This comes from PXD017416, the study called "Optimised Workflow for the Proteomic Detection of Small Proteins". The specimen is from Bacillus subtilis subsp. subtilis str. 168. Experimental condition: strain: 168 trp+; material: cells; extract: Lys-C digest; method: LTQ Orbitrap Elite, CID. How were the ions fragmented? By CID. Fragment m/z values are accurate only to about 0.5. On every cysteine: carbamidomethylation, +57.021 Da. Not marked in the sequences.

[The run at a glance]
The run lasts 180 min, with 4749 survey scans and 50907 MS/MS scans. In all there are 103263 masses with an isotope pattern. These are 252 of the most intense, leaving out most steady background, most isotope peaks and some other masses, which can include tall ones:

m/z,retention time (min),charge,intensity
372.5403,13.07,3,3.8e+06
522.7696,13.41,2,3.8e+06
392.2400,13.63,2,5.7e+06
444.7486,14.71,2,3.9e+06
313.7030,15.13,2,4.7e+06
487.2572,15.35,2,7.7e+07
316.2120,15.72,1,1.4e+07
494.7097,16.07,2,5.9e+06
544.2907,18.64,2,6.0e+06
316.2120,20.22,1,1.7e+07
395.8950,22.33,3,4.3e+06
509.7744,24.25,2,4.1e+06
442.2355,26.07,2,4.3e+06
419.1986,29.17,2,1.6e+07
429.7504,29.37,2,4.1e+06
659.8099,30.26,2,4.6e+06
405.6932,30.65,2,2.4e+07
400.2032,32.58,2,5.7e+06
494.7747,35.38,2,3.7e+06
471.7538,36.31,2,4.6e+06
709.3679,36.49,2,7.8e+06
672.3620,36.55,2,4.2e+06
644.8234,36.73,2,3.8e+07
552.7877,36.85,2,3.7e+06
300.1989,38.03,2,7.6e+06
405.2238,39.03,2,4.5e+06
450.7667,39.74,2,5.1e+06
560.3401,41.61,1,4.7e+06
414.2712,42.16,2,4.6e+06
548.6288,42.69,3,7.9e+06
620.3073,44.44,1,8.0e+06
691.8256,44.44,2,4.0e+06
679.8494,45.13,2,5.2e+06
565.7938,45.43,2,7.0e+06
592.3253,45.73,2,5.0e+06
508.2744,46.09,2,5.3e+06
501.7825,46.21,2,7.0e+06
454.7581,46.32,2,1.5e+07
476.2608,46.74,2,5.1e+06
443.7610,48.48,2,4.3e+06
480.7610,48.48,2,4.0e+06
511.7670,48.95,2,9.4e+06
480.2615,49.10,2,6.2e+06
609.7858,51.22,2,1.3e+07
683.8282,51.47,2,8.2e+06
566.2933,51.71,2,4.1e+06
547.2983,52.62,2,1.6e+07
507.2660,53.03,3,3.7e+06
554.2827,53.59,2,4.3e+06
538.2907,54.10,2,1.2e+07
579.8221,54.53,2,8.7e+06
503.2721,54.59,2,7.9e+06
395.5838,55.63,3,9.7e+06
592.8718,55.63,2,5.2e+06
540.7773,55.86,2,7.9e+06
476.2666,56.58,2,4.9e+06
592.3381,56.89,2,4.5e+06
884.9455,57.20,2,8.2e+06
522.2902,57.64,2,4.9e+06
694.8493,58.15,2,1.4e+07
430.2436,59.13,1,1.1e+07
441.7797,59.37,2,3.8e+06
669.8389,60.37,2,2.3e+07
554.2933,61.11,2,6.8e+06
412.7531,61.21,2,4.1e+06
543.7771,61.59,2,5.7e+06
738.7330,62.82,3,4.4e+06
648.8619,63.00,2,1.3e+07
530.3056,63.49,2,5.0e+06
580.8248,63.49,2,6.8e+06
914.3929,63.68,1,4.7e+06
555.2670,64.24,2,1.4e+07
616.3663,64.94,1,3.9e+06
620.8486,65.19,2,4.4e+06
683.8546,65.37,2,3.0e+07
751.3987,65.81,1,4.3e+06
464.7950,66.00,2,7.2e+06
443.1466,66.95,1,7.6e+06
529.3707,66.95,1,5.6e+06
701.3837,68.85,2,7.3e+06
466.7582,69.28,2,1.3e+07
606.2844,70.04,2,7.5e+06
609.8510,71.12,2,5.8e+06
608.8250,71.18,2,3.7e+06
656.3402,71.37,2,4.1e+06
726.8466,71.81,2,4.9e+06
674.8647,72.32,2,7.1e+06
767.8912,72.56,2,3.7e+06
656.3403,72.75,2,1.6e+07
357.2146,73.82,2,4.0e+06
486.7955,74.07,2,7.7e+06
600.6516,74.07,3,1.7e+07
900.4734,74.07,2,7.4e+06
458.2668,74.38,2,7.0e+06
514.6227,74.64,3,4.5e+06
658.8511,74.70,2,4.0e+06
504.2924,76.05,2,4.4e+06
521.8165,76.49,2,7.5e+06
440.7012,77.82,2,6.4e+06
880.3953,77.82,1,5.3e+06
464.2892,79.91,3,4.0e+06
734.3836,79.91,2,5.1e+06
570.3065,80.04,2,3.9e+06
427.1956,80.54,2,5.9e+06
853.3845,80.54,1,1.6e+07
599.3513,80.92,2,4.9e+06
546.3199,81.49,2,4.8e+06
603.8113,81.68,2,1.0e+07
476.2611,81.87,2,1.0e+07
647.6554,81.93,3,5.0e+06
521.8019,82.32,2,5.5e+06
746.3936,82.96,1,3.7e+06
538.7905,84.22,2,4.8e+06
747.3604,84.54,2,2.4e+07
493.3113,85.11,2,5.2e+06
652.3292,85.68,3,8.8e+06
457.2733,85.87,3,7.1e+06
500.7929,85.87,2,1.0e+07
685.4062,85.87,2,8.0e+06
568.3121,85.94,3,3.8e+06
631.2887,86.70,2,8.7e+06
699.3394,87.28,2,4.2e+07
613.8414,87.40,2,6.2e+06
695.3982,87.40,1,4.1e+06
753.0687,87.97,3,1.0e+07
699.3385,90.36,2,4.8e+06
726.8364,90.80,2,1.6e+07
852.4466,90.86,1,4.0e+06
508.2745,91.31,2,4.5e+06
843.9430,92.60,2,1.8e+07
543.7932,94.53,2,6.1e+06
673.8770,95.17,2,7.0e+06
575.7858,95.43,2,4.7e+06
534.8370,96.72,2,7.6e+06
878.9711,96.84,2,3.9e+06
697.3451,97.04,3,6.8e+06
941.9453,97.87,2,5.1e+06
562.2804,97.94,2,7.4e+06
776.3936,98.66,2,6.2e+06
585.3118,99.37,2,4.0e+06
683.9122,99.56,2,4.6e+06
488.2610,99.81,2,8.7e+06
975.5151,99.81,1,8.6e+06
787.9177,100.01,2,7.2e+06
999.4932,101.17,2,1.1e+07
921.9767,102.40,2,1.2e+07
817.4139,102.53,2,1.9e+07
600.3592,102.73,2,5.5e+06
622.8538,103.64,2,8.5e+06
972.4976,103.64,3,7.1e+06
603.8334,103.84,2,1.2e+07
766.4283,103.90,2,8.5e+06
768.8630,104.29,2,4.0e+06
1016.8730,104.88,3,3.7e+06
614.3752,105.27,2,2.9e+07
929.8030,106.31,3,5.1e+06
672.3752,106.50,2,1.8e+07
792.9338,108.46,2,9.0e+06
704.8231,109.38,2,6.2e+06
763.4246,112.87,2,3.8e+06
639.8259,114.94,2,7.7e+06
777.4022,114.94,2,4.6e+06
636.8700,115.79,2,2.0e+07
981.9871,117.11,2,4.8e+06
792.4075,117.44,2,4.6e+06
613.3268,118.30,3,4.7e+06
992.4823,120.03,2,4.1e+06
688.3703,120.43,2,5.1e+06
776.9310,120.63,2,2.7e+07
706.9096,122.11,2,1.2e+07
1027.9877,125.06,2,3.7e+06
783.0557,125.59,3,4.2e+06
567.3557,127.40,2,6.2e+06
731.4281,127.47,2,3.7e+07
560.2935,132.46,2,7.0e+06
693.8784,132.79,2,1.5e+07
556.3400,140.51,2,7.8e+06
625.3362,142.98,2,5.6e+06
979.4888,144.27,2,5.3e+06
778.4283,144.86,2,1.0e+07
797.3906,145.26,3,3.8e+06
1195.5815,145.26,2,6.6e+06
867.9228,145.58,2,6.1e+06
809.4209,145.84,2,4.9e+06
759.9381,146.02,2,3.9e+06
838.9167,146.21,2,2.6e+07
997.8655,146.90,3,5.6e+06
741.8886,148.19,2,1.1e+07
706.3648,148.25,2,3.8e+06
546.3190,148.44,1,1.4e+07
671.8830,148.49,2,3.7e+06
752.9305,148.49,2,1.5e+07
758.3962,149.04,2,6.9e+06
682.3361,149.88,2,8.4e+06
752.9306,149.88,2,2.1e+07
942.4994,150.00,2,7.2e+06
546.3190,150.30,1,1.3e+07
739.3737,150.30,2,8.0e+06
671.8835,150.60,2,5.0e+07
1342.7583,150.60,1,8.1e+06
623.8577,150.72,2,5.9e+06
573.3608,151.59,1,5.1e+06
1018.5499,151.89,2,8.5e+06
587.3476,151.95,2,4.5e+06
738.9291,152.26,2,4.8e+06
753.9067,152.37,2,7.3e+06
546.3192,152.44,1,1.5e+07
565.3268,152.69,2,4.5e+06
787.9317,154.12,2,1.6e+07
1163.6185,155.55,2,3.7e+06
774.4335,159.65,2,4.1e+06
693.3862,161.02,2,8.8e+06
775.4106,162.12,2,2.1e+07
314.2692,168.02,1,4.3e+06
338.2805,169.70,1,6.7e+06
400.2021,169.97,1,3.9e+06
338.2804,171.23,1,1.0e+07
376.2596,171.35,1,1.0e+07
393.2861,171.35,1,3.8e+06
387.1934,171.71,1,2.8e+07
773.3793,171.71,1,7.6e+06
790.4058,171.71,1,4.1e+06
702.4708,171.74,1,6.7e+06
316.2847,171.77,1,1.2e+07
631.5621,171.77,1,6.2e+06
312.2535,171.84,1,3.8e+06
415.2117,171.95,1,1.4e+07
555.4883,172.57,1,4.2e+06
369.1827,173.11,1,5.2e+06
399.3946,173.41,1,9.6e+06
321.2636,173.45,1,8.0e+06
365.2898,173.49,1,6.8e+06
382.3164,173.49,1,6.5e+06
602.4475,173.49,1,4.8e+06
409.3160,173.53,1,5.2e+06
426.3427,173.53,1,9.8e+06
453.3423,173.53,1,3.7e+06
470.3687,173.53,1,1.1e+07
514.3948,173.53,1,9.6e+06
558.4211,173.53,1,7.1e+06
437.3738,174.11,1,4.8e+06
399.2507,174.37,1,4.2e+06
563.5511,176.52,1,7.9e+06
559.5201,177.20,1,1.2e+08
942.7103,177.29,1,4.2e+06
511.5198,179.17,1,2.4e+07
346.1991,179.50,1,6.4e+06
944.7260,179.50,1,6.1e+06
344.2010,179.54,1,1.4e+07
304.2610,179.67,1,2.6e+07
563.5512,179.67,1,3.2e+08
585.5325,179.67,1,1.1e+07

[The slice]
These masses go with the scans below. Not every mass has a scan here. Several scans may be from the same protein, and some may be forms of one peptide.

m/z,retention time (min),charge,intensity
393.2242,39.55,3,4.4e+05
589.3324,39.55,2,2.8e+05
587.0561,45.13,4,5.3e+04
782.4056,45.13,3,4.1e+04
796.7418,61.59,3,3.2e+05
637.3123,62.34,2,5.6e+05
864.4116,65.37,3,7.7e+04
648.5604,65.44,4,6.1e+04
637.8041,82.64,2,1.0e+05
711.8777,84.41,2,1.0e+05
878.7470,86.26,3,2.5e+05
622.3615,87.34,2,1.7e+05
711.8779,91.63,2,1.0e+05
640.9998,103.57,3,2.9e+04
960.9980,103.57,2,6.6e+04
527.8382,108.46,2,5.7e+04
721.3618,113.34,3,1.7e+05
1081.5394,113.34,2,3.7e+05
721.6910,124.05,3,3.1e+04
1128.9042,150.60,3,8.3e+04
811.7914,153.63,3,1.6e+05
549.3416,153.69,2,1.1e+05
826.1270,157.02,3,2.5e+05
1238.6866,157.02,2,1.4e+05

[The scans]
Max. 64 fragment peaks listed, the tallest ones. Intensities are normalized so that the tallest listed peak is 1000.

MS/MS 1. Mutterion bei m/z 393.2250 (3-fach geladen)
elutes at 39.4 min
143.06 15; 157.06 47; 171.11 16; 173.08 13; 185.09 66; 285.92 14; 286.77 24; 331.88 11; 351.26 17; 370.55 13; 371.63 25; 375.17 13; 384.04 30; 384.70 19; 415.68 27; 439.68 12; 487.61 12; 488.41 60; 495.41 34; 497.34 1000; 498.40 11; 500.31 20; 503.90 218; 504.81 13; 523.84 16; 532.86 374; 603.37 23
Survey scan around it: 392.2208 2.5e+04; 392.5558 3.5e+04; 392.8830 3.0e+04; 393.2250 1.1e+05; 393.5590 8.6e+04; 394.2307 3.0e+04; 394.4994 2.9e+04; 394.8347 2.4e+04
Ion assignments: 157.06 = a2, 185.09 = b2, 286.77 = y5^2, 415.68 = y7^2, 488.41 = y8-18^2, 497.34 = y8^2 or y4-18, 532.86 = y9^2
ID: LAYEEGRLVK
Confidence: 99%
Alternative assignments: -

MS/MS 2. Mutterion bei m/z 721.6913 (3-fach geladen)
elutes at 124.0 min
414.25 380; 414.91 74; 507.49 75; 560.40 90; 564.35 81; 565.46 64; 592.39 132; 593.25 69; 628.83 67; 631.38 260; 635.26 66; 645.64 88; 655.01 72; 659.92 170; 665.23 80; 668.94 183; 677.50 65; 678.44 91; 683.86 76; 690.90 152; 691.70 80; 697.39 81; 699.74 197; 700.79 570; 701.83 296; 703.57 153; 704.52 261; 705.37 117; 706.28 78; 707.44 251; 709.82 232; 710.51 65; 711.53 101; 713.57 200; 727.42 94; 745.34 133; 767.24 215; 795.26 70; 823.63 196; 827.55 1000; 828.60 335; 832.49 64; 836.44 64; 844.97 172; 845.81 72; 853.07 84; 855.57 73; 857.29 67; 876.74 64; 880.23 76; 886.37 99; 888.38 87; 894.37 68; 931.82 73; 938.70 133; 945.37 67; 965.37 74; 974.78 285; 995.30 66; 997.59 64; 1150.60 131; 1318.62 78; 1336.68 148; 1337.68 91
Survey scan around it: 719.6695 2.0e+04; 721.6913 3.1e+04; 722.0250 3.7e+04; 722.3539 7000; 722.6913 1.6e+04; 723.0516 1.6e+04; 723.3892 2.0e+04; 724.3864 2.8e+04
Ion assignments: 414.25 = y9^2, 507.49 = y10^2, 560.40 = y6, 631.38 = y7, 659.92 = b12-18^2, 668.94 = b12^2, 709.82 = y14^2, 727.42 = b7-18, 745.34 = b7, 795.26 = y16^2, 827.55 = y9, 828.60 = y9 isotope, 832.49 = b8, 974.78 = y19^2, 1150.60 = b11, 1318.62 = b12-18, 1336.68 = b12, 1337.68 = b12 isotope
ID: NTPFN[Deamidated]GISCTGWPVATIAAGK
Confidence: 60%
Alternative assignments: N[Deamidated]TPFNGISCTGWPVATIAAGK 20%; another sequence or form 20%

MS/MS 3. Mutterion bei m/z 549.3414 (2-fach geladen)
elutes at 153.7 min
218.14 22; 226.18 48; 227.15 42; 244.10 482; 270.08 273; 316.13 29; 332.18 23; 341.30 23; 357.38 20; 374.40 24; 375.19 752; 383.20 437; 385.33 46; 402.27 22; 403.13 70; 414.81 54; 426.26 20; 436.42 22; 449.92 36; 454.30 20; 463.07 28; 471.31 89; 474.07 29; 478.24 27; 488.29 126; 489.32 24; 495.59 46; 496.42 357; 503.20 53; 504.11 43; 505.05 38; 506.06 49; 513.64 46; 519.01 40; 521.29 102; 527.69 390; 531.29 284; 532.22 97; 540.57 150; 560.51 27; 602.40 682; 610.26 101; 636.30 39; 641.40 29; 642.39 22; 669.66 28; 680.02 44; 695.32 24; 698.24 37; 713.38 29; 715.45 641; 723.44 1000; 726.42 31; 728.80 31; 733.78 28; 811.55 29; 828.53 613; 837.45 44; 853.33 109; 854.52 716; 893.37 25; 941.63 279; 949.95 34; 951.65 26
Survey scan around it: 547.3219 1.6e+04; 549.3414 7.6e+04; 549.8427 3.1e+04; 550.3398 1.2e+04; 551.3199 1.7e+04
Ion assignments: 226.18 = y2-18, 244.10 = y2, 270.08 = b2, 375.19 = y3, 383.20 = b3, 471.31 = y8^2 or y4-17, 478.24 = b4-18, 488.29 = y4, 489.32 = y4 isotope, 496.42 = b4, 540.57 = parent-18^2, 602.40 = y5, 610.26 = b5, 715.45 = y6, 723.44 = b6, 811.55 = y7-17, 828.53 = y7, 837.45 = b7-17, 854.52 = b7, 941.63 = y8, 951.65 = b8
ID: [Carbamyl]-IIILNLMPK
Confidence: 90%
Alternative assignments: -

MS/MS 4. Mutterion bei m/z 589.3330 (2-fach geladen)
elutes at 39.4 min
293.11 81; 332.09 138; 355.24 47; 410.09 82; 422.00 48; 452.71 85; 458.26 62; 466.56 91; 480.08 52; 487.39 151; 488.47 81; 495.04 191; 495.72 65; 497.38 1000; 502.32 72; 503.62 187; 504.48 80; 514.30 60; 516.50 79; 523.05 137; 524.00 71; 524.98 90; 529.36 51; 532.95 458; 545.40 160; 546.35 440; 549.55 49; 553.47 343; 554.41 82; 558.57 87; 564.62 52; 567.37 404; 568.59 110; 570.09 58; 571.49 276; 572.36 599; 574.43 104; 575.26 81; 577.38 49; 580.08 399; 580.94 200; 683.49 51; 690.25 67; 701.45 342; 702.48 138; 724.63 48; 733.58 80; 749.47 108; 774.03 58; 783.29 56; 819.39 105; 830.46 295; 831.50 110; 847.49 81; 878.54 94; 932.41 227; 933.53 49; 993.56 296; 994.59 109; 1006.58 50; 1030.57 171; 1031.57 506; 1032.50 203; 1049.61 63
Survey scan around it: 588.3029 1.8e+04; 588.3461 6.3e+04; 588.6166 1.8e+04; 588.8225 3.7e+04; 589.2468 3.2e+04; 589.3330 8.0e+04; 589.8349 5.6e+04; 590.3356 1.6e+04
Ion assignments: 497.38 = y4-18 or y8^2, 532.95 = y9^2, 572.36 = y5, 580.08 = parent-18^2, 683.49 = y6-18, 701.45 = y6, 702.48 = y6 isotope, 819.39 = b7, 830.46 = y7, 831.50 = y7 isotope, 932.41 = b8, 933.53 = b8 isotope, 993.56 = y8, 994.59 = y8 isotope, 1031.57 = b9, 1032.50 = b9 isotope
ID: LAYEEGRLVK
Confidence: 99%
Alternative assignments: -

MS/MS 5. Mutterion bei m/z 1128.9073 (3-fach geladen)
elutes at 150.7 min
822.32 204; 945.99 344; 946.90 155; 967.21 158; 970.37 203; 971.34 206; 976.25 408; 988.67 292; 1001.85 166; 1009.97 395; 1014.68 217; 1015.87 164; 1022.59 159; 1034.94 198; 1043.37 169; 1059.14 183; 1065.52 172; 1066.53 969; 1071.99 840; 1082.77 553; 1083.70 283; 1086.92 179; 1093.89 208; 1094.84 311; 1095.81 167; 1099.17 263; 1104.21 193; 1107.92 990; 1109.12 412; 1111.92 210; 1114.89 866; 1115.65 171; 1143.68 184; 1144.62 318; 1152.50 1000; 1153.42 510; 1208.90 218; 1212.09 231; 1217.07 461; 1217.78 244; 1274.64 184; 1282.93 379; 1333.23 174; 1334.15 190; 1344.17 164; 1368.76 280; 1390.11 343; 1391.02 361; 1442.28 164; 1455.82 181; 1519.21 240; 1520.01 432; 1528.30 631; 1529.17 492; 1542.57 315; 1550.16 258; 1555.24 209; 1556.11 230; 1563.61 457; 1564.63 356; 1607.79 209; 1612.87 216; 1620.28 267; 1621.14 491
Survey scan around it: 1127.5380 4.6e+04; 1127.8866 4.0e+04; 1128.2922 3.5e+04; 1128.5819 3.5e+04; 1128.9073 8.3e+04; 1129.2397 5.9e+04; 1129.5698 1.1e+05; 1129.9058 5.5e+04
Ion assignments: 945.99 = b16^2, 976.25 = b25^3, 988.67 = b8, 1009.97 = b17^2, 1066.53 = b18^2, 1071.99 = y28^3, 1082.77 = y9, 1083.70 = y9 isotope, 1094.84 = b19^2, 1152.50 = b20^2, 1217.07 = b21^2, 1390.11 = b24^2, 1520.01 = b13, 1563.61 = b27^2, 1620.28 = b28^2, 1621.14 = b14
ID: [Carbamyl]-ETSCVRVLPYASITIRQIGDEMTNFEALK
Confidence: 65%
Alternative assignments: another sequence or form 35%

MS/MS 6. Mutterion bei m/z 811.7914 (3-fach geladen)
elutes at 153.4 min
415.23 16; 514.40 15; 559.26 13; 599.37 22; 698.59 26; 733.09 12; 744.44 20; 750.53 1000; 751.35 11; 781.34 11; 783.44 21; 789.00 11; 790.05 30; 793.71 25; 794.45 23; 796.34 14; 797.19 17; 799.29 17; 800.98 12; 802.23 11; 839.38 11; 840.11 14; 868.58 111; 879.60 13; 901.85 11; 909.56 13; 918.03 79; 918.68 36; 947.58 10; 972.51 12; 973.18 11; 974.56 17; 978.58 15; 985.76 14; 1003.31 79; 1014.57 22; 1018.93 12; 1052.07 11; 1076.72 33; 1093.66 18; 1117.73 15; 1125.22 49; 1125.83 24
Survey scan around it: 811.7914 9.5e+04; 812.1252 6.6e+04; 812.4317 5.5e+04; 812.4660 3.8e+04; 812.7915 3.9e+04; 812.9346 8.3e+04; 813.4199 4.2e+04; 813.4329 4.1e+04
Ion assignments: 599.37 = b6, 750.53 = y20^3, 783.44 = y13^2, 794.45 = y6, 868.58 = b9, 918.03 = y16^2, 1003.31 = y18^2, 1076.72 = y19^2, 1125.22 = y20^2
ID: LAPFGIVGLETAFPLLYTHFVK
Confidence: 90%
Alternative assignments: -

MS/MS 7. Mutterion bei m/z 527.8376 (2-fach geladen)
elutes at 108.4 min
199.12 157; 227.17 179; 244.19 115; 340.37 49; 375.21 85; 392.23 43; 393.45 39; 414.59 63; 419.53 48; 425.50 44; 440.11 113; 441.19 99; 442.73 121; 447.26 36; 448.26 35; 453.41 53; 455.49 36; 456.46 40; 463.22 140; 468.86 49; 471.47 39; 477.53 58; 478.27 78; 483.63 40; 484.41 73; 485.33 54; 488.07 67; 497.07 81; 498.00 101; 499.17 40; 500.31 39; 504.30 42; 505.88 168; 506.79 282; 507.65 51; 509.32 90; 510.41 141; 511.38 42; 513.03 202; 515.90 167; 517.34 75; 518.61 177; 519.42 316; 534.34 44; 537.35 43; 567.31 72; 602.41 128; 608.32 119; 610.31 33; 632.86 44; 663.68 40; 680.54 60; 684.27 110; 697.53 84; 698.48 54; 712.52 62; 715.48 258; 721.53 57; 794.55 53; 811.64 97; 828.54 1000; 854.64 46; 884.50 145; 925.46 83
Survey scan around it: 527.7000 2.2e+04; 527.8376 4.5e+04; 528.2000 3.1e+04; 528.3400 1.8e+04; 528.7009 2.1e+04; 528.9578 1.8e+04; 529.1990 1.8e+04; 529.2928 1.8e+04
Relative to scan 3, the neutral mass is about 43.01 Da lighter. The peaks in common include that scan's y2, y3, y5, y6 and y7. Shifted by that mass: scan 3's b2 to 227.17, b3 to 340.37, b4 to 453.41, b6 to 680.54, b7 to 811.64.
Ion assignments: 199.12 = a2, 227.17 = b2, 244.19 = y2, 340.37 = b3, 375.21 = y3, 453.41 = b4, 602.41 = y5, 680.54 = b6, 715.48 = y6, 794.55 = b7-17, 811.64 = b7, 828.54 = y7
ID: IIILNLMPK
Confidence: 99%
Alternative assignments: -

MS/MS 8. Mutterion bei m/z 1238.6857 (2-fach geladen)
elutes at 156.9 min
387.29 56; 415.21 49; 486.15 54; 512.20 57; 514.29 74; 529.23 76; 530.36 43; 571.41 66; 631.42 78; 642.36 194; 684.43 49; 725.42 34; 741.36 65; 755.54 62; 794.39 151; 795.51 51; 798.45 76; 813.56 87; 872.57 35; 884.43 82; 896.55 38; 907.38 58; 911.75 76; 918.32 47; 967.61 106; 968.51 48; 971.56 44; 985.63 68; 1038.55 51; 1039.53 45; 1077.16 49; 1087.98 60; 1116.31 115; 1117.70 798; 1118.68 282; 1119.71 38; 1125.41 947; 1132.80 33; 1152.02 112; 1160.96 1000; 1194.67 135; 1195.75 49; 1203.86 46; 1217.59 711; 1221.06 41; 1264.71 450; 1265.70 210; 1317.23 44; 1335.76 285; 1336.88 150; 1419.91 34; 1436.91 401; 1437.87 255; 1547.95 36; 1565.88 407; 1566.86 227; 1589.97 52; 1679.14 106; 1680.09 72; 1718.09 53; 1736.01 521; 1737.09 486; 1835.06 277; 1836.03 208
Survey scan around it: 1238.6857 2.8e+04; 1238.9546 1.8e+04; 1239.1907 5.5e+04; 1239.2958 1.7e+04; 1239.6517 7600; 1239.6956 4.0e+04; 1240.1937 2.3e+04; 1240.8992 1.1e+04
Relative to scan 6, the neutral mass is about 43.00 Da heavier. The peaks in common include scan 6's y6 and y20^2. Moved by the same mass: that scan's b6 to 642.36, b9 to 911.75.
Ion assignments: 529.23 = b5, 530.36 = y4, 631.42 = y5, 642.36 = b6, 741.36 = b7, 794.39 = y6, 795.51 = y6 isotope, 798.45 = b8, 911.75 = b9, 1116.31 = b20^2 or y20-18^2, 1117.70 = y9, 1118.68 = y9 isotope, 1125.41 = y20^2, 1160.96 = y21^2, 1194.67 = b12-18, 1195.75 = b12-18 isotope, 1264.71 = y10, 1265.70 = y10 isotope, 1335.76 = y11, 1336.88 = y11 isotope, 1419.91 = y12-17, 1436.91 = y12, 1437.87 = y12 isotope, 1547.95 = y13-18, 1565.88 = y13, 1566.86 = y13 isotope, 1679.14 = y14, 1680.09 = y14 isotope, 1718.09 = y15-18, 1736.01 = y15, 1737.09 = y15 isotope, 1835.06 = y16, 1836.03 = y16 isotope
ID: [Carbamyl]-LAPFGIVGLETAFPLLYTHFVK
Confidence: 85%
Alternative assignments: another sequence or form 15%

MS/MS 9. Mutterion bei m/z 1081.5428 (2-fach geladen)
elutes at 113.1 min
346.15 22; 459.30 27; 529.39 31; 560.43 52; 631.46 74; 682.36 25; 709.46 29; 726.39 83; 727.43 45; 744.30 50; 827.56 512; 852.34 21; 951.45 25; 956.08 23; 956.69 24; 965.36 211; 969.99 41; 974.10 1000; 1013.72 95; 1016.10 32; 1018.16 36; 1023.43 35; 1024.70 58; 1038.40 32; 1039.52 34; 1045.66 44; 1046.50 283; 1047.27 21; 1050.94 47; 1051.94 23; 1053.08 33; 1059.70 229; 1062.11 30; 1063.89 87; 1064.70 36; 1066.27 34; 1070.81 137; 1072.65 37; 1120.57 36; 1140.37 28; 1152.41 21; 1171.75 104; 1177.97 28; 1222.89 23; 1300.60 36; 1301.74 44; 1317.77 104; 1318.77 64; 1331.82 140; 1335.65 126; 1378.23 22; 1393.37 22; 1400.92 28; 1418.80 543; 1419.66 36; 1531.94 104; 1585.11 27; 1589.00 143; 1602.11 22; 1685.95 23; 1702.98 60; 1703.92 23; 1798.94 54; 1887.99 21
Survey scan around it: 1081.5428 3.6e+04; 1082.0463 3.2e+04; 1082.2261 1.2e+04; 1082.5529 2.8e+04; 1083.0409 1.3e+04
Ion assignments: 459.30 = y5, 560.43 = y6, 726.39 = b7-18, 827.56 = y9, 965.36 = y19-18^2, 974.10 = y19^2, 1013.72 = y10, 1024.70 = y20^2, 1070.81 = y11, 1072.65 = parent-18^2, 1171.75 = y12, 1317.77 = b12-18, 1331.82 = y13, 1335.65 = b12, 1400.92 = y14-18, 1418.80 = y14, 1419.66 = y14 isotope, 1531.94 = y15, 1589.00 = y16, 1702.98 = y17, 1703.92 = b16, 1798.94 = b17-18, 1887.99 = b18
ID: NTPFNGISCTGWPVATIAAGK
Confidence: 99%
Alternative assignments: -

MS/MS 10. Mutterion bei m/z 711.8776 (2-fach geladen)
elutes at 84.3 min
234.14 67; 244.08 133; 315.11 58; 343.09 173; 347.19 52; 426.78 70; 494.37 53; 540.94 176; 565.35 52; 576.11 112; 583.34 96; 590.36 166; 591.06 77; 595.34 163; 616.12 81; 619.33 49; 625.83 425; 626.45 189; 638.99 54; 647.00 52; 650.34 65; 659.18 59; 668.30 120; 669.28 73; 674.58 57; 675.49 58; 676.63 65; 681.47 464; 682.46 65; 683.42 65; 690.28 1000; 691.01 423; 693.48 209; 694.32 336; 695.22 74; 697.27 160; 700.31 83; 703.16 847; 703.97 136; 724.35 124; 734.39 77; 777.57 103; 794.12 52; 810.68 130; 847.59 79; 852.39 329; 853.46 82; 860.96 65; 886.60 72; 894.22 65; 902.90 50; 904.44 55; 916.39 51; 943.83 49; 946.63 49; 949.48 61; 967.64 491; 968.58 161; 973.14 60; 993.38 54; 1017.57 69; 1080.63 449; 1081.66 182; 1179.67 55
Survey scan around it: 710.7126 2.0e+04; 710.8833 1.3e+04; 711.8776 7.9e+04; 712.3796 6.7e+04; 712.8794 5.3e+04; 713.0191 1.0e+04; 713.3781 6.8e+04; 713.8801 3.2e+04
Ion assignments: 234.14 = y2, 244.08 = b2, 315.11 = a3, 343.09 = b3, 347.19 = y3, 426.78 = y7^2, 494.37 = y4, 540.94 = y9^2, 590.36 = y10^2, 595.34 = y5, 625.83 = y11^2, 703.16 = parent-18^2, 724.35 = y6, 852.39 = y7, 853.46 = y7 isotope, 949.48 = y8-18, 967.64 = y8, 968.58 = y8 isotope, 1080.63 = y9, 1081.66 = y9 isotope, 1179.67 = y10
ID: [Carbamyl]-EAVIDKETFLSK
Confidence: 90%
Alternative assignments: -

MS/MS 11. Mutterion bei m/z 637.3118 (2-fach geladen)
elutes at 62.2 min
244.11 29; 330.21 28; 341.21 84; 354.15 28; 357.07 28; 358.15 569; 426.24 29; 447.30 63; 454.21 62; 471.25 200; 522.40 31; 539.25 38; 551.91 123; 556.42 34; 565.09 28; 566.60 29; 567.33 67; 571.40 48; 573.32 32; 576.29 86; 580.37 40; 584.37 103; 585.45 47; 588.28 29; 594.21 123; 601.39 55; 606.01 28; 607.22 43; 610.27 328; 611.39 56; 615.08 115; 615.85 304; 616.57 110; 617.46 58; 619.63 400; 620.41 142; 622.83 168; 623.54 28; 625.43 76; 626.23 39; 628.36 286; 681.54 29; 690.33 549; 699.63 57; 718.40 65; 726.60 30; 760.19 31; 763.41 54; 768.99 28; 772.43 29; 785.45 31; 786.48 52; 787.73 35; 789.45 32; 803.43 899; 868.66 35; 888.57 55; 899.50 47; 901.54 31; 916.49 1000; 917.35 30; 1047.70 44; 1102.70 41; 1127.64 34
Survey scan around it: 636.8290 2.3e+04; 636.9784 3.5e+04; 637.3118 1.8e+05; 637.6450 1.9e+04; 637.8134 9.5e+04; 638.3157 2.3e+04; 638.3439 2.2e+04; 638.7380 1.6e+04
Ion assignments: 330.21 = a3, 341.21 = b3-17, 358.15 = b3, 447.30 = y4, 454.21 = b4-17, 471.25 = b4, 551.91 = y9^2, 567.33 = b5-17, 576.29 = y5, 580.37 = y10^2, 584.37 = b5, 585.45 = b5 isotope, 628.36 = parent-18^2, 690.33 = y6, 785.45 = y7-18, 786.48 = y7-17, 803.43 = y7, 899.50 = y8-17, 916.49 = y8, 917.35 = y8 isotope, 1102.70 = y9, 1127.64 = b10
ID: NGWILNENGEK
Confidence: 99%
Alternative assignments: -

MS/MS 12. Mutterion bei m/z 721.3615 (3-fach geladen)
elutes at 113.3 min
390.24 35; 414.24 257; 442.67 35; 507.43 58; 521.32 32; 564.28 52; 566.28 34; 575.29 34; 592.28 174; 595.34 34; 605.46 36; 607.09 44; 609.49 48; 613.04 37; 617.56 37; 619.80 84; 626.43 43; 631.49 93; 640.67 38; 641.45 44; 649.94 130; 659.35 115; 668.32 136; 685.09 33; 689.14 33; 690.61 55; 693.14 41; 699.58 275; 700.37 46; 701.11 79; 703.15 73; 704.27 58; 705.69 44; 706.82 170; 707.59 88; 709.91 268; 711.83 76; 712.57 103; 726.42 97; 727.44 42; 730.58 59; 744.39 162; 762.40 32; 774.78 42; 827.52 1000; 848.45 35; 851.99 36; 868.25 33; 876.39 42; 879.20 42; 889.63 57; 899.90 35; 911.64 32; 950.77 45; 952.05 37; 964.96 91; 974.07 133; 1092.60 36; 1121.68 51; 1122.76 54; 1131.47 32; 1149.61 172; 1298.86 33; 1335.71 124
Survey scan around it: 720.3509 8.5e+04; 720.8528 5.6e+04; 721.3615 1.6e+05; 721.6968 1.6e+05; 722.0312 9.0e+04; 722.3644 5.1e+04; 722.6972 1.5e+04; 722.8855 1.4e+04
The same neutral mass as scan 9, in a different charge state and at about the same time. Shared peaks include that scan's b12, y9 and y19^2.
Ion assignments: 414.24 = y9^2, 507.43 = y10^2, 631.49 = y7, 659.35 = b12-18^2, 668.32 = b12^2, 709.91 = y14^2, 712.57 = y8-18, 726.42 = b7-18, 730.58 = y8, 744.39 = b7, 827.52 = y9, 851.99 = y17^2, 974.07 = y19^2, 1092.60 = b10, 1149.61 = b11, 1335.71 = b12
ID: NTPFNGISCTGWPVATIAAGK
Confidence: 90%
Alternative assignments: -

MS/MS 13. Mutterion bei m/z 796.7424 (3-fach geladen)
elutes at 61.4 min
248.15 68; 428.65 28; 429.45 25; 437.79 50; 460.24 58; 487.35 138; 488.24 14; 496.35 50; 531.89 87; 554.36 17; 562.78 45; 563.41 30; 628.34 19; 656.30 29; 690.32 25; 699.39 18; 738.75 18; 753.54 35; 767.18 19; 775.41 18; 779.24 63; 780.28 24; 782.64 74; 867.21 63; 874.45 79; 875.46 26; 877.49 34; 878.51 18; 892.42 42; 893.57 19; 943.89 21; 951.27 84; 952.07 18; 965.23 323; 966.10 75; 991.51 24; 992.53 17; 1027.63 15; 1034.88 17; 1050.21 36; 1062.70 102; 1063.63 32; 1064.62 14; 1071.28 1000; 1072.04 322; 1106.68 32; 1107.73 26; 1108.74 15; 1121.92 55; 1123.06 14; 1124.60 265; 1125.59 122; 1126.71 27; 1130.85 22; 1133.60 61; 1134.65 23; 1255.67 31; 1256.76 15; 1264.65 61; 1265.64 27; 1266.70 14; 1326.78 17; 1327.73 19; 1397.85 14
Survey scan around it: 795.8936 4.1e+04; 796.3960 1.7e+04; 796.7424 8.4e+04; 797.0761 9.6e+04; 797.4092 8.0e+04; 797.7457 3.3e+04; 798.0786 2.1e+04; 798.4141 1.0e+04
Ion assignments: 248.15 = y2, 460.24 = y4, 487.35 = b10-18^2, 496.35 = b10^2, 531.89 = b11^2, 562.78 = y10^2, 656.30 = y6, 690.32 = b7, 867.21 = b17^2, 874.45 = b9-18, 892.42 = b9, 893.57 = b9 isotope, 951.27 = y18-18^2, 965.23 = b19^2, 991.51 = b10, 992.53 = b10 isotope, 1062.70 = b21-17^2 or b11, 1071.28 = b21^2, 1106.68 = y10-18, 1107.73 = y10-18 isotope, 1124.60 = y10, 1125.59 = y10 isotope, 1133.60 = b12, 1134.65 = b12 isotope, 1255.67 = y11, 1256.76 = y11 isotope, 1264.65 = b13, 1265.64 = b13 isotope
ID: [Carbamyl]-AAARGGYTTVAAMPNTRPVPDTK
Confidence: 80%
Alternative assignments: another sequence or form 20%

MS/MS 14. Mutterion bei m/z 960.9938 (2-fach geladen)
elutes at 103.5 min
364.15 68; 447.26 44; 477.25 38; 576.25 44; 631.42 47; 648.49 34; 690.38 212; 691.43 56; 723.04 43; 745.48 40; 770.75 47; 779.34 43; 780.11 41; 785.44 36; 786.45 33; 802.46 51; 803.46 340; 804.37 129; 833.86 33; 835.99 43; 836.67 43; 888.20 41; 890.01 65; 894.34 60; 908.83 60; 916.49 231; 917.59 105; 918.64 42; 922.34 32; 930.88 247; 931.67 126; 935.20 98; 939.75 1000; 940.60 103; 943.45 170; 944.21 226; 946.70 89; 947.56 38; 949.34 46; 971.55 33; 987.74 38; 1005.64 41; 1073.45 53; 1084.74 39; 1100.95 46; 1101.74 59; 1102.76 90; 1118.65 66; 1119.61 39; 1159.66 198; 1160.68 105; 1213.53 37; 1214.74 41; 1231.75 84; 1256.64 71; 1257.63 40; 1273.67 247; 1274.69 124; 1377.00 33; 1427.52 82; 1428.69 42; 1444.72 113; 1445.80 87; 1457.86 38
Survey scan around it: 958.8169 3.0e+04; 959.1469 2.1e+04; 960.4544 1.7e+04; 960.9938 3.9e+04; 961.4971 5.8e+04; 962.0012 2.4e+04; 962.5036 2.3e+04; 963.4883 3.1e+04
Compared with scan 11, this peptide measures about 647.36 Da heavier. Shared peaks include that scan's y4, y5, y6, y7, y8 and y9. Shifted by that mass: that scan's b3 to 1005.64 (b8 here), b4 to 1118.65 (b9 here), b5 to 1231.75 (b10 here).
Ion assignments: 364.15 = b3, 447.26 = y4, 477.25 = b4, 576.25 = y5, 631.42 = b5-17, 648.49 = b5, 690.38 = y6, 691.43 = y6 isotope, 723.04 = y12^2, 745.48 = b6-17, 785.44 = y7-18, 802.46 = b7-17, 803.46 = y7, 804.37 = y7 isotope, 835.99 = y14^2, 916.49 = y8, 917.59 = y8 isotope, 1005.64 = b8, 1101.74 = b9-17, 1102.76 = y9, 1118.65 = b9, 1119.61 = b9 isotope, 1159.66 = y10, 1160.68 = y10 isotope, 1214.74 = b10-17, 1231.75 = b10, 1256.64 = y11-17, 1257.63 = y11-17 isotope, 1273.67 = y11, 1274.69 = y11 isotope, 1444.72 = y12, 1445.80 = y12 isotope, 1457.86 = b12-17
ID: SYLIK[Carbamyl]NGWILNENGEK
Confidence: 90%
Alternative assignments: -

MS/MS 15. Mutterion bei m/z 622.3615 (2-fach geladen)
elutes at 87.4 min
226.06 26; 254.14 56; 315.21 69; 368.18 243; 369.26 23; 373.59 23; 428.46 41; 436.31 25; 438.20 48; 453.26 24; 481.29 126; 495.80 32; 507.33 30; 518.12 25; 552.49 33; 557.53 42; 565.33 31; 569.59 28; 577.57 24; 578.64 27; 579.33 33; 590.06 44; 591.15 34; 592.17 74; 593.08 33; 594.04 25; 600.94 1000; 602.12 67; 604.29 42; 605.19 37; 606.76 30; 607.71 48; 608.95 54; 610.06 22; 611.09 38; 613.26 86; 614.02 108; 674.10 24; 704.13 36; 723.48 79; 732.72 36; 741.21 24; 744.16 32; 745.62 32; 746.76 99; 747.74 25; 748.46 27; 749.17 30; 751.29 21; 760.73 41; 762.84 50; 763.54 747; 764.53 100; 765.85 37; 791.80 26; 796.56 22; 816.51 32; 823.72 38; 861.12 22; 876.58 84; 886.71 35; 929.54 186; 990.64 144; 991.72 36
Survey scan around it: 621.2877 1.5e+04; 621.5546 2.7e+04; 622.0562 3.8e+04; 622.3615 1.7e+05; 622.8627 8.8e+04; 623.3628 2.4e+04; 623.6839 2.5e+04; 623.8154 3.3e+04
Ion assignments: 254.14 = b2, 315.21 = y3, 368.18 = b3, 369.26 = b3 isotope, 453.26 = a4, 481.29 = b4, 565.33 = y5, 613.26 = parent-18^2, 763.54 = y7, 764.53 = y7 isotope, 816.51 = b7, 876.58 = y8, 929.54 = b8, 990.64 = y9, 991.72 = y9 isotope
ID: [Carbamyl]-PINIPTHLPAK
Confidence: 85%
Alternative assignments: another sequence or form 15%

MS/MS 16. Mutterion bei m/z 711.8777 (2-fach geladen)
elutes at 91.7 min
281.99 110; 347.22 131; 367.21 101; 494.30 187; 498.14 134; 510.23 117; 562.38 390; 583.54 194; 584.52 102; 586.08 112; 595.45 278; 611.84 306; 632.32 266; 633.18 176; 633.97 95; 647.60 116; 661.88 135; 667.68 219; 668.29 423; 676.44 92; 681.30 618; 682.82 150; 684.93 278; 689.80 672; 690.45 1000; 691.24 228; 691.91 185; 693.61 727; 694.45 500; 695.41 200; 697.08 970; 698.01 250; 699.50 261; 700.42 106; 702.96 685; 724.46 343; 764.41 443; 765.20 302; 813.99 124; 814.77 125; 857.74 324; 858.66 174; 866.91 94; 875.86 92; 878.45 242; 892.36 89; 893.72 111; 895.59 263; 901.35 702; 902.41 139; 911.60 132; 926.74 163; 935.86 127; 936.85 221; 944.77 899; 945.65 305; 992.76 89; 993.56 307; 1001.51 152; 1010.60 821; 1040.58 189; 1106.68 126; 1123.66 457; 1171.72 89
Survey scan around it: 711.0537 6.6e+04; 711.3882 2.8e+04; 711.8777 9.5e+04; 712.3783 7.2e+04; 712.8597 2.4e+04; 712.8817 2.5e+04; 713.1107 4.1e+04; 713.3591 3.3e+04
Same precursor as scan 10, but 7 min later. A modification may sit on another residue here, which would move the fragments between the two sites. Shared peaks include scan 10's y3, y4, y5 and y6.
Ion assignments: 347.22 = y3, 494.30 = y4, 562.38 = y9^2, 595.45 = y5, 611.84 = y10^2, 647.60 = y11^2, 699.50 = b6, 700.42 = b6 isotope, 702.96 = parent-18^2, 724.46 = y6, 895.59 = y7, 911.60 = b8-18, 1010.60 = y8, 1106.68 = y9-17, 1123.66 = y9, 1171.72 = b10-18
ID: EAVIDK[Carbamyl]ETFLSK
Confidence: 90%
Alternative assignments: -

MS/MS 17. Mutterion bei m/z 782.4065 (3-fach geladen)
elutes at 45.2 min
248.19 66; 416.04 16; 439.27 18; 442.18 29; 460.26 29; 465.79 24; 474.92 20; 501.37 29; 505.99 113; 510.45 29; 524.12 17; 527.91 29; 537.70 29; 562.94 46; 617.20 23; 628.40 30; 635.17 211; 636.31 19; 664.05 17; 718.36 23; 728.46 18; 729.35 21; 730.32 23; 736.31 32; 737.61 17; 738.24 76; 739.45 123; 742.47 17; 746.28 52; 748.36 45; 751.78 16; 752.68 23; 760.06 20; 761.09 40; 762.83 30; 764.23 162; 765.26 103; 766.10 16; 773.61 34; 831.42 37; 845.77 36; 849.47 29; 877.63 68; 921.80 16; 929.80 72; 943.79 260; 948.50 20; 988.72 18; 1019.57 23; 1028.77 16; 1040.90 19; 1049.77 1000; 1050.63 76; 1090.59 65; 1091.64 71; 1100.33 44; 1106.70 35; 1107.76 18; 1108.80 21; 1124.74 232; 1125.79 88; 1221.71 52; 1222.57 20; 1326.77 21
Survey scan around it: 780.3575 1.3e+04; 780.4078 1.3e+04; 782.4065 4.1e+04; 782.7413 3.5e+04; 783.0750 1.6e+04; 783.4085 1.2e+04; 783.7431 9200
Ion assignments: 248.19 = y2, 460.26 = y4, 501.37 = b11-18^2, 510.45 = b11^2, 562.94 = y10^2, 628.40 = y11^2, 730.32 = b8-18, 748.36 = b8, 831.42 = b9-18, 849.47 = b9, 943.79 = b19^2, 948.50 = b10, 1019.57 = b11, 1049.77 = b21^2, 1090.59 = b12, 1106.70 = y10-18, 1107.76 = y10-18 isotope, 1124.74 = y10, 1125.79 = y10 isotope, 1221.71 = b13, 1222.57 = b13 isotope, 1326.77 = y12
ID: AAARGGYTTVAAMPNTRPVPDTK
Confidence: 99%
Alternative assignments: -

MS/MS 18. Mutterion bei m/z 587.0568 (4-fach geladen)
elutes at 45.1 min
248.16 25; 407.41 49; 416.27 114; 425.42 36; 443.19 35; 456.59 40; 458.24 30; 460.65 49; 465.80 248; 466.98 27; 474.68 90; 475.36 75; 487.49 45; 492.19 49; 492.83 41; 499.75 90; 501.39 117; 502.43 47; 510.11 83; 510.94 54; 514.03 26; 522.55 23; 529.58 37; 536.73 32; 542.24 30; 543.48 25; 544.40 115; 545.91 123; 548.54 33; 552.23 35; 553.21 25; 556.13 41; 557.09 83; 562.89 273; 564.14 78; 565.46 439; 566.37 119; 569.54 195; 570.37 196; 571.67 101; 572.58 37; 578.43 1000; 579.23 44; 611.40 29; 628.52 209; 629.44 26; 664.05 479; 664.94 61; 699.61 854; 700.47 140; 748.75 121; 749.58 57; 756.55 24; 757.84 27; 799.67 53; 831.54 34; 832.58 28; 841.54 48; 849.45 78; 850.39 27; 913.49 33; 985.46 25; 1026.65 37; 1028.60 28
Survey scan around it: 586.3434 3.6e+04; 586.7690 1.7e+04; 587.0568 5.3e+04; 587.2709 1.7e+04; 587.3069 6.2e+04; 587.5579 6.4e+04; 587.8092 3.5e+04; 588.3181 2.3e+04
Same neutral mass as scan 17, at another charge and at about the same time. Shared peaks include that scan's b9, b11^2, y2, y10^2 and y11^2.
Ion assignments: 248.16 = y2, 474.68 = b10^2, 499.75 = y14^3, 501.39 = b11-18^2, 510.11 = b11^2, 545.91 = b12^2, 562.89 = y10^2, 611.40 = b13^2, 628.52 = y11^2, 664.05 = y12^2, 699.61 = y13^2, 748.75 = y14^2, 799.67 = y15^2, 849.45 = b9, 850.39 = b9 isotope, 913.49 = y8
ID: AAARGGYTTVAAMPNTRPVPDTK
Confidence: 99%
Alternative assignments: -

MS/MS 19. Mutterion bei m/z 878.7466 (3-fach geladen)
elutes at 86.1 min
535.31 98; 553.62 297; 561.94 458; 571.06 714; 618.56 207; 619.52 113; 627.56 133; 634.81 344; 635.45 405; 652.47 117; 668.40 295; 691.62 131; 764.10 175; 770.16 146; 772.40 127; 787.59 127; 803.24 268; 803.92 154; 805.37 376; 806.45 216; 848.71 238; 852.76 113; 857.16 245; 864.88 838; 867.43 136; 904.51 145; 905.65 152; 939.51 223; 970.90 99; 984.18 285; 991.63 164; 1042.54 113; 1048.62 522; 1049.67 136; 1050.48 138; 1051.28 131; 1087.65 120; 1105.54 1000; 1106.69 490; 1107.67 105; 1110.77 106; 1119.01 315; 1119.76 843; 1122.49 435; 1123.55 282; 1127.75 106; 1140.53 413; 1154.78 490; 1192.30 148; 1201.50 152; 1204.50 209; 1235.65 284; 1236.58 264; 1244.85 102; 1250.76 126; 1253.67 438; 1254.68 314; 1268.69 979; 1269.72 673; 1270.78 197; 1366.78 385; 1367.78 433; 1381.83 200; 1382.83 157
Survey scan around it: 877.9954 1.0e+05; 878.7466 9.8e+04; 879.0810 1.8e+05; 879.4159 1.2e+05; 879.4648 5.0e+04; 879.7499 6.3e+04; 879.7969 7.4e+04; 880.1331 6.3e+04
Ion assignments: 535.31 = b5, 571.06 = b10^2, 627.56 = b11^2, 634.81 = y12^2, 668.40 = y6, 691.62 = y13^2, 805.37 = y7, 848.71 = y16^2, 857.16 = b16-18^2, 904.51 = y8, 939.51 = b8, 984.18 = b18^2, 991.63 = y9, 1048.62 = y10, 1049.67 = y10 isotope, 1050.48 = y19^2, 1087.65 = y11-18, 1105.54 = y11, 1106.69 = y11 isotope, 1119.01 = y20^2, 1127.75 = b21^2, 1140.53 = b10, 1154.78 = y21^2, 1192.30 = b22-18^2, 1235.65 = b11-18 or b23-18^2, 1244.85 = b23^2, 1253.67 = b11, 1254.68 = b11 isotope, 1268.69 = y12, 1269.72 = y12 isotope, 1366.78 = b12, 1381.83 = y13, 1382.83 = y13 isotope
ID: [Carbamyl]-AIVAHCEDNSLIYGGSVHEGTFSK
Confidence: 60%
Alternative assignments: another sequence or form 40%

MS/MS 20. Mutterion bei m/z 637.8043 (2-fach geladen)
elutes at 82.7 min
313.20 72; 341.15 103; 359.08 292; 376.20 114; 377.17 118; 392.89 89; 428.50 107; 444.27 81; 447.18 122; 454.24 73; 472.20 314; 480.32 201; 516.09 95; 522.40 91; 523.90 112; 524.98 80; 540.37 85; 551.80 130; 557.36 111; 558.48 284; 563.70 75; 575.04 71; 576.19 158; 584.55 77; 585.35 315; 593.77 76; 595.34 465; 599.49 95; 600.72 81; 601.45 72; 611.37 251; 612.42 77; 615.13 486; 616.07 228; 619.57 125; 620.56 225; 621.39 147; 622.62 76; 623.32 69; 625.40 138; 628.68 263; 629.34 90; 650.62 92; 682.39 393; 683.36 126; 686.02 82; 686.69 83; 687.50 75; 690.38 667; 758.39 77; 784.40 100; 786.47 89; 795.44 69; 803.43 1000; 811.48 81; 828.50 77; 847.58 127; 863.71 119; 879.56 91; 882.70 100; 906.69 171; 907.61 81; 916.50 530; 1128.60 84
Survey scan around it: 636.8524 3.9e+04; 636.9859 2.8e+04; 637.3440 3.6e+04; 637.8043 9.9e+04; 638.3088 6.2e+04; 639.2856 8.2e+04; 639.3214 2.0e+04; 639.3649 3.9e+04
Relative to scan 11, the neutral mass is about 0.99 Da heavier. Shared peaks include scan 11's y4, y5, y6, y7, y8 and y9^2.
Ion assignments: 341.15 = b3-18, 359.08 = b3, 444.27 = a4, 447.18 = y4, 454.24 = b4-18, 472.20 = b4, 551.80 = y9^2, 576.19 = y5, 585.35 = b5, 628.68 = parent-18^2, 690.38 = y6, 803.43 = y7, 828.50 = b7, 916.50 = y8, 1128.60 = b10
ID: N[Deamidated]GWILNENGEK
Confidence: 98%
Alternative assignments: -

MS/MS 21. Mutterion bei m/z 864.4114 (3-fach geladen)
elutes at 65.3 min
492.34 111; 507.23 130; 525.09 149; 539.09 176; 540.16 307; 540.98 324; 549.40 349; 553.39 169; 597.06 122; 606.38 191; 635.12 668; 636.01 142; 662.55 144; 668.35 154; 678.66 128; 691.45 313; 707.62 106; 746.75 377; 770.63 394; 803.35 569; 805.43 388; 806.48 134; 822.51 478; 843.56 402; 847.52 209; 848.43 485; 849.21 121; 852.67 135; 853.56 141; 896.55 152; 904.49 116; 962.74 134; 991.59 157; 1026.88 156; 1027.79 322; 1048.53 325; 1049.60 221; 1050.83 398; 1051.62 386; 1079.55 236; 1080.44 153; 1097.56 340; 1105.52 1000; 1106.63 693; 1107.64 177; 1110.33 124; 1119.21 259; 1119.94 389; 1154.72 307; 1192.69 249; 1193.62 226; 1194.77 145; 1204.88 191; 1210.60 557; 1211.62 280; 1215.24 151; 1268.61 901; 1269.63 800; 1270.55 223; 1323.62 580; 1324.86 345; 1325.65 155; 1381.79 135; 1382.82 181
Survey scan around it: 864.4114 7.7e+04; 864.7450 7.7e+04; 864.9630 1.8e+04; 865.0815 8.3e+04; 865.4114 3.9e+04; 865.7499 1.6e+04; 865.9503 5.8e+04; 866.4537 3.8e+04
Ion assignments: 492.34 = b5, 549.40 = b10^2, 553.39 = y11^2, 635.12 = y12^2, 662.55 = b12^2, 668.35 = y6, 691.45 = y13^2, 746.75 = y20^3, 803.35 = y22^3, 805.43 = y7, 806.48 = y7 isotope, 848.43 = y16^2, 896.55 = b8, 904.49 = y8, 962.74 = b18^2, 991.59 = y9, 1026.88 = b19^2, 1048.53 = y10, 1049.60 = y10 isotope, 1050.83 = y19^2, 1079.55 = b10-18, 1097.56 = b10, 1105.52 = y11, 1106.63 = y11 isotope, 1119.21 = y20^2, 1154.72 = y21^2, 1210.60 = b11, 1211.62 = b11 isotope, 1268.61 = y12, 1269.63 = y12 isotope, 1323.62 = b12, 1381.79 = y13
ID: AIVAHCEDNSLIYGGSVHEGTFSK
Confidence: 99%
Alternative assignments: -

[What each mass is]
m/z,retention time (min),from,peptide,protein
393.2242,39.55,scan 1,LAYEEGRLVK,pyrC
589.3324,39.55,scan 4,LAYEEGRLVK,pyrC
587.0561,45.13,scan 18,AAARGGYTTVAAMPNTRPVPDTK,pyrC
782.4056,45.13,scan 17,AAARGGYTTVAAMPNTRPVPDTK,pyrC
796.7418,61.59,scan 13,[Carbamyl]-AAARGGYTTVAAMPNTRPVPDTK (uncertain),"pyrC, if the peptide is right"
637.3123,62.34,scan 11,NGWILNENGEK,pyrC
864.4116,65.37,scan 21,AIVAHCEDNSLIYGGSVHEGTFSK,pyrC
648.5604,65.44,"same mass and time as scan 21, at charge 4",AIVAHCEDNSLIYGGSVHEGTFSK,pyrC
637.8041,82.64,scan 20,N[Deamidated]GWILNENGEK,pyrC
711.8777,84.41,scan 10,[Carbamyl]-EAVIDKETFLSK,pyrC
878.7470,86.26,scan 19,[Carbamyl]-AIVAHCEDNSLIYGGSVHEGTFSK (uncertain),"pyrC, if the peptide is right"
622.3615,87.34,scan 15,[Carbamyl]-PINIPTHLPAK,metAA
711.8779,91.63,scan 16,EAVIDK[Carbamyl]ETFLSK,pyrC
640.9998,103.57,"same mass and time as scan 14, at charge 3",SYLIK[Carbamyl]NGWILNENGEK,pyrC
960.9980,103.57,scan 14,SYLIK[Carbamyl]NGWILNENGEK,pyrC
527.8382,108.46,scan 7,IIILNLMPK,metAA
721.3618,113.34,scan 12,NTPFNGISCTGWPVATIAAGK,pyrC
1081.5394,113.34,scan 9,NTPFNGISCTGWPVATIAAGK,pyrC
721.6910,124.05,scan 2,NTPFN[Deamidated]GISCTGWPVATIAAGK (uncertain),"pyrC, if the peptide is right"
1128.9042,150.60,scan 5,[Carbamyl]-ETSCVRVLPYASITIRQIGDEMTNFEALK (uncertain),"pyrC, if the peptide is right"
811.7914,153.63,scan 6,LAPFGIVGLETAFPLLYTHFVK,pyrC
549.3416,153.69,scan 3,[Carbamyl]-IIILNLMPK,metAA
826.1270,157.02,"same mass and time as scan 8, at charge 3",[Carbamyl]-LAPFGIVGLETAFPLLYTHFVK,pyrC
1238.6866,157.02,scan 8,[Carbamyl]-LAPFGIVGLETAFPLLYTHFVK,pyrC

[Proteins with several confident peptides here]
- Scans 1, 4, 6, 8, 9, 10, 11, 12, 14, 16, 17, 18, 20 and 21: 8 peptides of Dihydroorotase (pyrC, P25995). These scans cover residues 2-17, 79-101, 174-197, 319-340, 384-395 and 398-428 of its 428 residues. Scans 2, 5, 13 and 19 may belong here too.
- Scans 3, 7 and 15: 2 peptides of Homoserine O-acetyltransferase (metAA, P54167). These scans cover residues 2-12 and 38-46 of its 301 residues.